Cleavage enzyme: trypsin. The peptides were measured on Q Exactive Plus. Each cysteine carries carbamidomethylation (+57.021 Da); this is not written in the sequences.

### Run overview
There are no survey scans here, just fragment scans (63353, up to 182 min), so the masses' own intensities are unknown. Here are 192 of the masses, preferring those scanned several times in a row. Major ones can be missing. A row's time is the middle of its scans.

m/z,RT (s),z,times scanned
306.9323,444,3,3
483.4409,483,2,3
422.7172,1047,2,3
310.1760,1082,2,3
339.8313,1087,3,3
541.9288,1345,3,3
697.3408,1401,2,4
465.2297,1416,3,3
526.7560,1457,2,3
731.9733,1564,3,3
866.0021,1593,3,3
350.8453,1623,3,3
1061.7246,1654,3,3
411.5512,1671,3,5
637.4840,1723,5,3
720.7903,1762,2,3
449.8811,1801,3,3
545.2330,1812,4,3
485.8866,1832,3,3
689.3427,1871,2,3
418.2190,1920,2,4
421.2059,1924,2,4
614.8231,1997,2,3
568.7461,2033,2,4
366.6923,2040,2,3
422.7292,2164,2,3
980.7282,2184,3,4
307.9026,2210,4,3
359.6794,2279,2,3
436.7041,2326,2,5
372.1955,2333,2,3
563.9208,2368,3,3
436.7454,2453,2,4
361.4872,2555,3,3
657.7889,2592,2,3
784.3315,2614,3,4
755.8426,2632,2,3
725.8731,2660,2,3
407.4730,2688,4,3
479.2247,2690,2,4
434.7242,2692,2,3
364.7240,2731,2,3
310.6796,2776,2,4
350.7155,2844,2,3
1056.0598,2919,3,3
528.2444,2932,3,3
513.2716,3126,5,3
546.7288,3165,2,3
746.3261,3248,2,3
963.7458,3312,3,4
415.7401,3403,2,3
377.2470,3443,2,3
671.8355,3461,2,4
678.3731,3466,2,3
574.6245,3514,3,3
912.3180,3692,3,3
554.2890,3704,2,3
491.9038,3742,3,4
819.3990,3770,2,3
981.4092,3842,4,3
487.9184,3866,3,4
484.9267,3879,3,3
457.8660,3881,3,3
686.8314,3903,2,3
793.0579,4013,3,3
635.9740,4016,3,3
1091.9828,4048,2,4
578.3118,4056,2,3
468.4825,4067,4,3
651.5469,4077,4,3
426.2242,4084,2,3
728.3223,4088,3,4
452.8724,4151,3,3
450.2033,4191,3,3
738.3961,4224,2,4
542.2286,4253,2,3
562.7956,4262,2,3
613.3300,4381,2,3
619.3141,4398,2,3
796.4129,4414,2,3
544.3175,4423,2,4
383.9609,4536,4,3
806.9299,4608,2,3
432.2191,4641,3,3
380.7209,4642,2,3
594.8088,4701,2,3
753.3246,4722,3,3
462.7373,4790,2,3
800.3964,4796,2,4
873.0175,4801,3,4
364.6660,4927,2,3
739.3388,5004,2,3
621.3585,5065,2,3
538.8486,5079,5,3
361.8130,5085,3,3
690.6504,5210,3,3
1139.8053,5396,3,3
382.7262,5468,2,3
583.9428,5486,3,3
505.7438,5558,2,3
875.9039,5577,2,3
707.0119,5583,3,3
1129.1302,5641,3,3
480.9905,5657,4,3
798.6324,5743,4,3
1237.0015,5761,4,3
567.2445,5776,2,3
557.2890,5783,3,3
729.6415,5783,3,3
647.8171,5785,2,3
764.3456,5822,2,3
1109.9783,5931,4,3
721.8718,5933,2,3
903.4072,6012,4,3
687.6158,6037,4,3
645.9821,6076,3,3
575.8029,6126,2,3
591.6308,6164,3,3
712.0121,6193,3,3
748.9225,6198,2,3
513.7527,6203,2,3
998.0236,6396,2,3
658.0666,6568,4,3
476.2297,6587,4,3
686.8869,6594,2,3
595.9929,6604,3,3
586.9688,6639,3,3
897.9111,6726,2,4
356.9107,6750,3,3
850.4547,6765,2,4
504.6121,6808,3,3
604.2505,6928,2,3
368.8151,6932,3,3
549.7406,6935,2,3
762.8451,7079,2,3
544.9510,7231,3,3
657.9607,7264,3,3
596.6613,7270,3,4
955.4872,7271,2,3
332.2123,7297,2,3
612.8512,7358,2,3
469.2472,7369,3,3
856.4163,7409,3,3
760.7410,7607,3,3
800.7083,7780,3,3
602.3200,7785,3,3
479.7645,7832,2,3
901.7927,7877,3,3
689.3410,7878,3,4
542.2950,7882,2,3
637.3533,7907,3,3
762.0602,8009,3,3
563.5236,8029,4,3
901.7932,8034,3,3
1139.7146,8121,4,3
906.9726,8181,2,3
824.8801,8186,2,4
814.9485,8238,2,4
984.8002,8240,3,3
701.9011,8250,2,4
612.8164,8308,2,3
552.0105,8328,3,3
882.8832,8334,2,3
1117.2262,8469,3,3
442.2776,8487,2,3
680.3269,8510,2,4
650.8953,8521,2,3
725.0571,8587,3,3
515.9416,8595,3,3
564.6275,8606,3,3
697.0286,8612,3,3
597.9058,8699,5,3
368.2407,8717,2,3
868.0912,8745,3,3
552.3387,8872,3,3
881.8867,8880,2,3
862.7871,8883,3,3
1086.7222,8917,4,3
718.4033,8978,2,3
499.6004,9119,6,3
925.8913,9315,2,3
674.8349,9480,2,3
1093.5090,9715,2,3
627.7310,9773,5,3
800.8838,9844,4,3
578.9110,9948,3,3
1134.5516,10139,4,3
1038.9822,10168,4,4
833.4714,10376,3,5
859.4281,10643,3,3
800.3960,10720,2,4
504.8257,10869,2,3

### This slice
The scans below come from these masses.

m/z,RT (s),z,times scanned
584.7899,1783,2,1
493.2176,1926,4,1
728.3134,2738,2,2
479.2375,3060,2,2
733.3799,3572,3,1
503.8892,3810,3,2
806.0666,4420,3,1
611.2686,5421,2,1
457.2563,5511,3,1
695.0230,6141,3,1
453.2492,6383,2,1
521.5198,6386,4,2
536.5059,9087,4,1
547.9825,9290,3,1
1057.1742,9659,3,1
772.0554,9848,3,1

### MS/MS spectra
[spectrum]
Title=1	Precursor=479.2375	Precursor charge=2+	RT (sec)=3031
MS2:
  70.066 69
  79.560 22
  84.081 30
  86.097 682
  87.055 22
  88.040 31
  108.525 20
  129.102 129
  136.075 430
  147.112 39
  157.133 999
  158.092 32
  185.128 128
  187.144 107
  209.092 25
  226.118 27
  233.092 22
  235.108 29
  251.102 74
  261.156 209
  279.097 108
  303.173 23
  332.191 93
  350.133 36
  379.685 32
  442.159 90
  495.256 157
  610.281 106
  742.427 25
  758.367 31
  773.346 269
Proposed peptide: AIYDYANK
Conf.: confident
Could also be: none
Peak labels:
| m/z | ion |
|---|---|
| 84.08 | imm. K-NH3 |
| 86.10 | imm. L/I |
| 87.06 | imm. N |
| 88.04 | imm. D |
| 129.10 | y1-H2O |
| 136.08 | imm. Y |
| 147.11 | y1 |
| 157.13 | a2 |
| 185.13 | b2 |
| 235.11 | internal YA |
| 251.10 | internal YD-CO |
| 261.16 | y2 |
| 279.10 | internal YD |
| 332.19 | y3 |
| 350.13 | internal DYA |
| 442.16 | internal YDY |
| 495.26 | y4 |
| 610.28 | y5 |
| 773.35 | y6 |

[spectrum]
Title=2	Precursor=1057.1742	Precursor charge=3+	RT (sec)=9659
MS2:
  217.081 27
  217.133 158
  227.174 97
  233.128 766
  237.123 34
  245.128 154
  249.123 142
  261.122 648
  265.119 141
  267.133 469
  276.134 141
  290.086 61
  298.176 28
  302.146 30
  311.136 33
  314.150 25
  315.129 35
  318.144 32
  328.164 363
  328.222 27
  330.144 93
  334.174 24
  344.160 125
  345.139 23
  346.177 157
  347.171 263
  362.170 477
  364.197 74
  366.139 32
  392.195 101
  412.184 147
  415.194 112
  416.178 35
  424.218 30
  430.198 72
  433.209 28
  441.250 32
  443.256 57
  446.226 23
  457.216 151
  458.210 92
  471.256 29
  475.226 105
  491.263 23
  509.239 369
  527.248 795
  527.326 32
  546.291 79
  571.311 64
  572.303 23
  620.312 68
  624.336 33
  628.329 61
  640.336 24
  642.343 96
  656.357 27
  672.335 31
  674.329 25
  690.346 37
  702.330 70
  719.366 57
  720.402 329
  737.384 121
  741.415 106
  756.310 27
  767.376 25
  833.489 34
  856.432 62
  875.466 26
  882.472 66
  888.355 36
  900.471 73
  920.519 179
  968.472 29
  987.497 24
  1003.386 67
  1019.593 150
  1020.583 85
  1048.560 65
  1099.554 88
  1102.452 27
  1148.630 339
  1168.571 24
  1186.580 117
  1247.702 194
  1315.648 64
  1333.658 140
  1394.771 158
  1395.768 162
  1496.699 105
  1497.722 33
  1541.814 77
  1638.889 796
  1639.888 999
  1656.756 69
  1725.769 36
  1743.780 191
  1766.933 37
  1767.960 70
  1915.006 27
Proposed peptide: LLTDQAVDKDSFYCSPFTISGSPLPYTF
Conf.: confident
Could also be: none
Peak labels:
| m/z | ion |
|---|---|
| 227.17 | b2 |
| 249.12 | y2-H2O |
| 267.13 | y2 |
| 298.18 | internal SPL |
| 315.13 | internal DQA |
| 328.16 | internal PFT-H2O |
| 328.22 | b3 |
| 344.16 | internal PYT-H2O |
| 345.14 | internal TDQ |
| 346.18 | internal PFT |
| 362.17 | internal PYT |
| 412.18 | y3-H2O |
| 416.18 | internal TDQA |
| 430.20 | y3 |
| 433.21 | internal SPFT |
| 443.26 | b4 |
| 471.26 | internal PLPY |
| 509.24 | y4-H2O |
| 527.25 | y4 |
| 546.29 | internal PFTIS |
| 571.31 | b5 |
| 572.30 | internal PLPYT |
| 624.34 | b6-H2O |
| 640.34 | y5 |
| 642.34 | b6 |
| 719.37 | y6-H2O |
| 737.38 | y6 |
| 741.42 | b7 |
| 856.43 | b8 |
| 968.47 | y9 |
| 1099.55 | b10 |
| 1168.57 | b11-H2O |
| 1186.58 | b11 |
| 1315.65 | b12-H2O |
| 1333.66 | b12 |
| 1496.70 | b13 |
| 1656.76 | b14 |
| 1725.77 | b15-H2O |
| 1743.78 | b15 |

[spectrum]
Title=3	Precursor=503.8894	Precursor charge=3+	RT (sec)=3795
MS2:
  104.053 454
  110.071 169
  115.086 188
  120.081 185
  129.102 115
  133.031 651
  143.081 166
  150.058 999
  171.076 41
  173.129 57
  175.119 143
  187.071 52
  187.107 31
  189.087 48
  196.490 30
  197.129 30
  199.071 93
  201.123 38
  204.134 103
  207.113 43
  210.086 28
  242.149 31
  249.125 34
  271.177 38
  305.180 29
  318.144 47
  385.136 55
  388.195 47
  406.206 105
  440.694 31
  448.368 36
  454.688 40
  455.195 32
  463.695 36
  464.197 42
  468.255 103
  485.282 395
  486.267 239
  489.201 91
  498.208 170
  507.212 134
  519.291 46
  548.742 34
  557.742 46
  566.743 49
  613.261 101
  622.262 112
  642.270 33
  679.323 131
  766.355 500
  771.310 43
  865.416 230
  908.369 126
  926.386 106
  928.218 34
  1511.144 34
Proposed peptide: ESGEKEEHSFTVM
Conf.: probable
Could also be: none
Peak labels:
| m/z | ion |
|---|---|
| 104.05 | imm. M |
| 110.07 | imm. H |
| 120.08 | imm. F |
| 150.06 | y1 |
| 173.13 | internal TV-CO |
| 187.07 | internal GE |
| 189.09 | a2 |
| 199.07 | b2-H2O |
| 201.12 | internal TV |
| 249.13 | y2 |
| 385.14 | b4-H2O |
| 454.69 | b8-H2O^2 |
| 463.70 | b8^2 |
| 464.20 | b8^2 M+1 |
| 498.21 | parent-NH3^3 |
| 507.21 | b9^2 |
| 622.26 | b11-H2O^2 |
| 642.27 | b6-H2O |
| 771.31 | b7-H2O |
| 908.37 | b8-H2O |
| 926.39 | b8 |

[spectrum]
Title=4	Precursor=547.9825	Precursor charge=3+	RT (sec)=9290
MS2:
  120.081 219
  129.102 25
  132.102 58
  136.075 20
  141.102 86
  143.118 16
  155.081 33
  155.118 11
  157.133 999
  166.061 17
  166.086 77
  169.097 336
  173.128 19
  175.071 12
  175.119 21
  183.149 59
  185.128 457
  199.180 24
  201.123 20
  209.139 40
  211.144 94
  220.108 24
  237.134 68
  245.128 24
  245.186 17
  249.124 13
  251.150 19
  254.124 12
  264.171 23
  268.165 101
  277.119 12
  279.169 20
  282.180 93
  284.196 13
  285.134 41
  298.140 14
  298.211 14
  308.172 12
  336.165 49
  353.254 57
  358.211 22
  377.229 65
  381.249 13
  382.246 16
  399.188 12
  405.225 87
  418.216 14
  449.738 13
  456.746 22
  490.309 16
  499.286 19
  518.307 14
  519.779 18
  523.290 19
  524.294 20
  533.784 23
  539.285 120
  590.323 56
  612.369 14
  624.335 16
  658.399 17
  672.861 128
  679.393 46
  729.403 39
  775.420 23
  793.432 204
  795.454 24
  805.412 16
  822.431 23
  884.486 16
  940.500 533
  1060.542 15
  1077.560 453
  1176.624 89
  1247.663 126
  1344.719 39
Proposed peptide: AILPAVHFNRPFLF
Conf.: confident
Could also be: none
Peak labels:
| m/z | ion |
|---|---|
| 120.08 | imm. F |
| 141.10 | internal PA-CO |
| 157.13 | a2 |
| 166.09 | y1 |
| 169.10 | internal PA |
| 183.15 | internal LP-CO |
| 185.13 | b2 |
| 209.14 | internal VH-CO |
| 211.14 | internal LP |
| 237.13 | internal VH |
| 245.13 | internal PF |
| 268.17 | internal PAV |
| 279.17 | y2 |
| 282.18 | internal LPA |
| 285.13 | internal HF |
| 298.21 | b3 |
| 308.17 | internal AVH |
| 358.21 | internal PFL |
| 381.25 | internal LPAV |
| 405.23 | internal PAVH |
| 418.22 | internal FNR |
| 523.29 | y4 |
| 539.29 | y8^2 |
| 624.34 | y10^2 |
| 672.86 | y11^2 |
| 679.39 | y5 |
| 729.40 | y12^2 |
| 793.43 | y6 |
| 940.50 | y7 |
| 1060.54 | y8-NH3 |
| 1077.56 | y8 |
| 1176.62 | y9 |
| 1247.66 | y10 |
| 1344.72 | y11 |

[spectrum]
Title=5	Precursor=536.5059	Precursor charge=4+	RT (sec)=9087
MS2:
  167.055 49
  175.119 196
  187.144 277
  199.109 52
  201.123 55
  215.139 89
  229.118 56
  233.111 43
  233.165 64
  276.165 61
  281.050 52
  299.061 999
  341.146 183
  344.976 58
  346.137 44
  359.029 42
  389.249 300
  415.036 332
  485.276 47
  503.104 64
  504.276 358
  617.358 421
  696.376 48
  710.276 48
Proposed peptide: no reliable match

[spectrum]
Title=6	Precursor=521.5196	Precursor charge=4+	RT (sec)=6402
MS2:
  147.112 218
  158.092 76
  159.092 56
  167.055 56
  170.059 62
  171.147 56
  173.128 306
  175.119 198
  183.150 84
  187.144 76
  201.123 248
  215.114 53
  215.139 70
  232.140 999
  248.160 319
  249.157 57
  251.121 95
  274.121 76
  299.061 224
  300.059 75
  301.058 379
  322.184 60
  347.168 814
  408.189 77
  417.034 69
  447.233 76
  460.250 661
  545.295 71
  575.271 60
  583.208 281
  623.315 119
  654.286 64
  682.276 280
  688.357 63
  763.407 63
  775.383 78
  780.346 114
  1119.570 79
Proposed peptide: SLKDTTEKELLDSYIDGR
Conf.: probable
Could also be: none
Peak labels:
| m/z | ion |
|---|---|
| 158.09 | y1-NH3 |
| 173.13 | a2 |
| 175.12 | y1 |
| 201.12 | b2 |
| 215.11 | y2-NH3 |
| 232.14 | y2 |
| 347.17 | y3 |
| 460.25 | y4 |
| 545.30 | b5 |
| 623.32 | y5 |
| 775.38 | b7 |

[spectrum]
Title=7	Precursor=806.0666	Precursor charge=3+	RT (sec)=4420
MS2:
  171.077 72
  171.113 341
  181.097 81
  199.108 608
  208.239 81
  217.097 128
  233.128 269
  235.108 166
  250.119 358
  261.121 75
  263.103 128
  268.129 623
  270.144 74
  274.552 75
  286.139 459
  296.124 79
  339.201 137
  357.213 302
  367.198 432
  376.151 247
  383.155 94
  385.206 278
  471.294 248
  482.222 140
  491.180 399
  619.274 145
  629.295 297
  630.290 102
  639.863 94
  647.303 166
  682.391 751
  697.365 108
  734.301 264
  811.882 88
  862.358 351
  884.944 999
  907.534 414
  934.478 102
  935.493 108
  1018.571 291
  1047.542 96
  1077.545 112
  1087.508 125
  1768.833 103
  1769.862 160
Proposed peptide: FDPTSVPYDDKDQPKPNPNIK at M+1
Conf.: probable
Could also be: none
Peak labels:
| m/z | ion |
|---|---|
| 235.11 | a2 |
| 263.10 | b2 |
| 268.13 | internal PTS-H2O |
| 286.14 | internal PTS |
| 357.21 | y3-NH3 |
| 376.15 | internal PYD |
| 385.21 | internal PTSV |
| 471.29 | y4 |
| 491.18 | internal PYDD |
| 619.27 | internal PYDDK |
| 629.30 | b6-H2O |
| 639.86 | y11^2 |
| 647.30 | b6 |
| 682.39 | y6 |
| 697.37 | y12^2 |
| 734.30 | internal PYDDKD |
| 884.94 | y15^2 |
| 907.53 | y8 |
| 934.48 | y16^2 |
| 1018.57 | y9-NH3 |

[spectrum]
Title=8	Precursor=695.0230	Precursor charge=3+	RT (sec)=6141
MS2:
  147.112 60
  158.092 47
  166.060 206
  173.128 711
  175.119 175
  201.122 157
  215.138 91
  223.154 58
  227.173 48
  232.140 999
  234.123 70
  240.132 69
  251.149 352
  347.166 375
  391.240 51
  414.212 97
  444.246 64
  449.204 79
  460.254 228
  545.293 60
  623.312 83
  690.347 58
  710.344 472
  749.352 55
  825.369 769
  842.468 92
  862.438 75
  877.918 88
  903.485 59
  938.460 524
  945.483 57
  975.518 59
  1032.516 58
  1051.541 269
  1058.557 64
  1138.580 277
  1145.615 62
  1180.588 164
The same neutral mass as scan 6, in a different charge state, but 4 min earlier. Recurring here: scan 6's b2, b5, y1, y2, y3, y4 and y5.
Proposed peptide: SLKDTTEKELLDSYIDGR
Conf.: confident
Could also be: none
Peak labels:
| m/z | ion |
|---|---|
| 158.09 | y1-NH3 |
| 173.13 | a2 |
| 175.12 | y1 |
| 201.12 | b2 |
| 227.17 | internal LL |
| 232.14 | y2 |
| 347.17 | y3 |
| 444.25 | b4 |
| 449.20 | internal YIDG |
| 460.25 | y4 |
| 545.29 | b5 |
| 623.31 | y5 |
| 710.34 | y6 |
| 825.37 | y7 |
| 877.92 | y15^2 |
| 903.49 | b8 |
| 938.46 | y8 |
| 1032.52 | b9 |
| 1051.54 | y9 |
| 1145.62 | b10 |
| 1180.59 | y10 |
Likely also present: IHYLLNEDIMK, 2+, precursor 694.87. Ions: y1 147.11, b2 251.15, b3 414.21, y6 749.35, y7 862.44, y8 975.52, y9 1138.58

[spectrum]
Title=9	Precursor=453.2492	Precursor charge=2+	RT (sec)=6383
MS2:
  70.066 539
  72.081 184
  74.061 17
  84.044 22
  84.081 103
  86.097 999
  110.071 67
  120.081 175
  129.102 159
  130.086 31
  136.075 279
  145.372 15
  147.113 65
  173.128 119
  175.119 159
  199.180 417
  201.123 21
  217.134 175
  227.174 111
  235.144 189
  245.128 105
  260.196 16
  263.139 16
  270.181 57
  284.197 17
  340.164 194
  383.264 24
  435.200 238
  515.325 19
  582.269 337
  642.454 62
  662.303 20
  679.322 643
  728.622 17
Proposed peptide: LLPFMER
Conf.: probable
Could also be: none
Peak labels:
| m/z | ion |
|---|---|
| 70.07 | imm. P |
| 84.04 | imm. E-H2O |
| 86.10 | imm. L/I |
| 120.08 | imm. F |
| 175.12 | y1 |
| 199.18 | a2 |
| 217.13 | internal PF-CO |
| 227.17 | b2 |
| 245.13 | internal PF |
| 340.16 | y5^2 |
| 435.20 | y3 |
| 582.27 | y4 |
| 679.32 | y5 |

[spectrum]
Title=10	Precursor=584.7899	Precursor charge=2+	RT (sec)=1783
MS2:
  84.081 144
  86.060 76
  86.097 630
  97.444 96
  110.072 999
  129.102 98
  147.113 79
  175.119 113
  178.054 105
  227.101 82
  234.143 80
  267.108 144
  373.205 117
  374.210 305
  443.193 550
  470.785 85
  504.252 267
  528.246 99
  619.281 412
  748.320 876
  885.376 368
Proposed peptide: LGIHEDSQNR
Conf.: probable
Could also be: none
Peak labels:
| m/z | ion |
|---|---|
| 86.10 | imm. L/I |
| 110.07 | imm. H |
| 175.12 | y1 |
| 267.11 | internal HE |
| 443.19 | y7^2 |
| 504.25 | y4 |
| 528.25 | y9^2 |
| 619.28 | y5 |
| 748.32 | y6 |
| 885.38 | y7 |

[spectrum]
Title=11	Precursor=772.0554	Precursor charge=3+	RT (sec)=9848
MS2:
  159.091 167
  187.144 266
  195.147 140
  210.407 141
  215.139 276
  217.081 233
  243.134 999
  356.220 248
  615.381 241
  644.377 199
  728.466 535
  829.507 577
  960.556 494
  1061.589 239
Proposed peptide: IELLDDFDEYTMTIQQVIK
Conf.: probable
Could also be: none
Peak labels:
| m/z | ion |
|---|---|
| 215.14 | a2 |
| 243.13 | b2 |
| 356.22 | b3 |
| 615.38 | y5 |
| 728.47 | y6 |
| 829.51 | y7 |
| 960.56 | y8 |
| 1061.59 | y9 |

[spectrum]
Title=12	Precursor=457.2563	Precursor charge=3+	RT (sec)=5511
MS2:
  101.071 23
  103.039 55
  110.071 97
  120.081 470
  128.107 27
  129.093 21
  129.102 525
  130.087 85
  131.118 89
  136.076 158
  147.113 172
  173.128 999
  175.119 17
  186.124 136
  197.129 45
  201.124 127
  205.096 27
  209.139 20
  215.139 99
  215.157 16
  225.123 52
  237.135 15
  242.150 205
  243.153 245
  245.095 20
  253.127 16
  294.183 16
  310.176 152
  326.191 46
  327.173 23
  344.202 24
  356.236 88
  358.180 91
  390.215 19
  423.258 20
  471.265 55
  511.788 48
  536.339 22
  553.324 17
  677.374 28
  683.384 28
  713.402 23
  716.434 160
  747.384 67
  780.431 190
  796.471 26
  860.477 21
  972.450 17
Proposed peptide: SLFGGKPM[+15.9949]IIYK
Conf.: confident
Could also be: none
Peak labels:
| m/z | ion |
|---|---|
| 120.08 | imm. F |
| 129.10 | y1-H2O |
| 130.09 | y1-NH3 |
| 136.08 | imm. Y |
| 147.11 | y1 |
| 173.13 | a2 |
| 186.12 | internal GK |
| 201.12 | b2 |
| 205.10 | internal FG |
| 245.10 | internal PM[+15.9949] |
| 310.18 | y2 |
| 358.18 | internal PM[+15.9949]I |
| 390.22 | internal FGGK |
| 423.26 | y3 |
| 471.27 | internal PM[+15.9949]II |
| 511.79 | y9^2 |
| 536.34 | y4 |
| 683.38 | y5 |
| 716.43 | y6-CH4SO |
| 780.43 | y6 |

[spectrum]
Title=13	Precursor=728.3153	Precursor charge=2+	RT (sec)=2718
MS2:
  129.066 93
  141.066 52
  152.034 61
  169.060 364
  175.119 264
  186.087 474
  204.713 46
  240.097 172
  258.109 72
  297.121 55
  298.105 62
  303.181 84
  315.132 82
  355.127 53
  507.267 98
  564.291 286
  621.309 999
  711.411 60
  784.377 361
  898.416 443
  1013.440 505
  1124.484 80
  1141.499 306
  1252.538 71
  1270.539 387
Proposed peptide: GQEQDNYGGGFQR
Conf.: confident
Could also be: none
Peak labels:
| m/z | ion |
|---|---|
| 169.06 | b2-NH3 |
| 175.12 | y1 |
| 186.09 | b2 |
| 240.10 | internal QE-H2O |
| 258.11 | internal QE |
| 297.12 | b3-H2O |
| 298.11 | b3-NH3 |
| 303.18 | y2 |
| 315.13 | b3 |
| 507.27 | y4 |
| 564.29 | y5 |
| 621.31 | y6 |
| 784.38 | y7 |
| 898.42 | y8 |
| 1013.44 | y9 |
| 1124.48 | y10-NH3 |
| 1141.50 | y10 |
| 1252.54 | y11-H2O |
| 1270.54 | y11 |

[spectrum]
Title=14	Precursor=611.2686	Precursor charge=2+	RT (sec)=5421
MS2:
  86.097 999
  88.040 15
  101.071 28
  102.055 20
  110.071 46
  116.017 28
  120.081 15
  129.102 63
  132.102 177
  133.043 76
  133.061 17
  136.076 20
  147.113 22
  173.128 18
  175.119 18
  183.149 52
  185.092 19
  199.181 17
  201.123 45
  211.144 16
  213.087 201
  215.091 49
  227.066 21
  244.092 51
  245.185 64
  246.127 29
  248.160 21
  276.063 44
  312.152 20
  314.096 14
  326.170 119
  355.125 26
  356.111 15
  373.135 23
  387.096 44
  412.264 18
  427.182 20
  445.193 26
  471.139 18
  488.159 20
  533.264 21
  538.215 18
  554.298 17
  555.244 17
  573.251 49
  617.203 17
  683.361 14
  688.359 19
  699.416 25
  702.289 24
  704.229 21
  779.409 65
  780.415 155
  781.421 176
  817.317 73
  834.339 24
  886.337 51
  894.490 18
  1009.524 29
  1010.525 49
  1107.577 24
Proposed peptide: LSEDQEDCIL
Conf.: confident
Could also be: none
Peak labels:
| m/z | ion |
|---|---|
| 86.10 | imm. L/I |
| 88.04 | imm. D |
| 101.07 | imm. Q |
| 102.06 | imm. E |
| 132.10 | y1 |
| 133.04 | imm. C(cam) |
| 173.13 | a2 |
| 201.12 | b2 |
| 244.09 | internal DQ |
| 245.19 | y2 |
| 276.06 | internal DC |
| 312.15 | b3-H2O |
| 355.13 | internal EDQ-H2O |
| 373.14 | internal EDQ |
| 427.18 | b4-H2O |
| 445.19 | b4 |
| 488.16 | internal DQED |
| 555.24 | b5-H2O |
| 573.25 | b5 |
| 702.29 | b6 |
| 817.32 | b7 |

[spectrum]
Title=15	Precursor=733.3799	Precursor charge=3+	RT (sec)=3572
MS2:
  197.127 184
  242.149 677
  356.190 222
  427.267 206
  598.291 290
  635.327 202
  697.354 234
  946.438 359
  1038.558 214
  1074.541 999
Proposed peptide: LQNVGGGAAAAAAAPVAGDTGDSKK at M+1
Conf.: possible
Could also be: none
Peak labels:
| m/z | ion |
|---|---|
| 197.13 | internal PV |
| 242.15 | b2 |
| 356.19 | b3 |
| 635.33 | y6 |
| 697.35 | b8 |
| 1074.54 | y11 |

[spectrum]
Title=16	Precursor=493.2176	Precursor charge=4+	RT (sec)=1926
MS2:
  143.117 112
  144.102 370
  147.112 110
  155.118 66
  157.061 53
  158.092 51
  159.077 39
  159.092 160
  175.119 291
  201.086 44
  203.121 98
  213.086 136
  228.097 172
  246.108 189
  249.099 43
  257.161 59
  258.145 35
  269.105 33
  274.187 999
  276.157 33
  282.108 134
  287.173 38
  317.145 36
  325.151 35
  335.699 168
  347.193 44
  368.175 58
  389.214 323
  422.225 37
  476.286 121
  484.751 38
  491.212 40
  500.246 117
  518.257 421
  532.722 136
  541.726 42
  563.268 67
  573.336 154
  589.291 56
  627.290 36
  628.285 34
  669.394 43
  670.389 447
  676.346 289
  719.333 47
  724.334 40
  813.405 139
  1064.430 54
Proposed peptide: VMHTQCHSTPDSAEDVR
Conf.: confident
Could also be: none
Peak labels:
| m/z | ion |
|---|---|
| 158.09 | y1-NH3 |
| 159.08 | internal SA |
| 175.12 | y1 |
| 201.09 | internal AE |
| 203.12 | a2 |
| 213.09 | internal PD |
| 257.16 | y2-NH3 |
| 269.11 | internal MH |
| 274.19 | y2 |
| 368.18 | b3 |
| 389.21 | y3 |
| 500.25 | y4-H2O |
| 518.26 | y4 |
| 532.72 | b9-H2O^2 |
| 541.73 | b9^2 |
| 589.29 | y5 |
| 1064.43 | b9-H2O |

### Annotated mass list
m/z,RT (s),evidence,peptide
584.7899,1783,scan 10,LGIHEDSQNR
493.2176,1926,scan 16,VMHTQCHSTPDSAEDVR
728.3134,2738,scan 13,GQEQDNYGGGFQR
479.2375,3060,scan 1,AIYDYANK
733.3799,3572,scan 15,LQNVGGGAAAAAAAPVAGDTGDSKK at M+1 (uncertain)
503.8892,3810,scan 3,ESGEKEEHSFTVM
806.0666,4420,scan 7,FDPTSVPYDDKDQPKPNPNIK at M+1
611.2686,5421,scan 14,LSEDQEDCIL
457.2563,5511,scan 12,SLFGGKPM[+15.9949]IIYK
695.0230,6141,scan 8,SLKDTTEKELLDSYIDGR
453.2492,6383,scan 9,LLPFMER
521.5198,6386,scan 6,SLKDTTEKELLDSYIDGR
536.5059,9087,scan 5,unlabelled
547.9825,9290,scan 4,AILPAVHFNRPFLF
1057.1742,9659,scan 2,LLTDQAVDKDSFYCSPFTISGSPLPYTF
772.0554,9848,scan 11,IELLDDFDEYTMTIQQVIK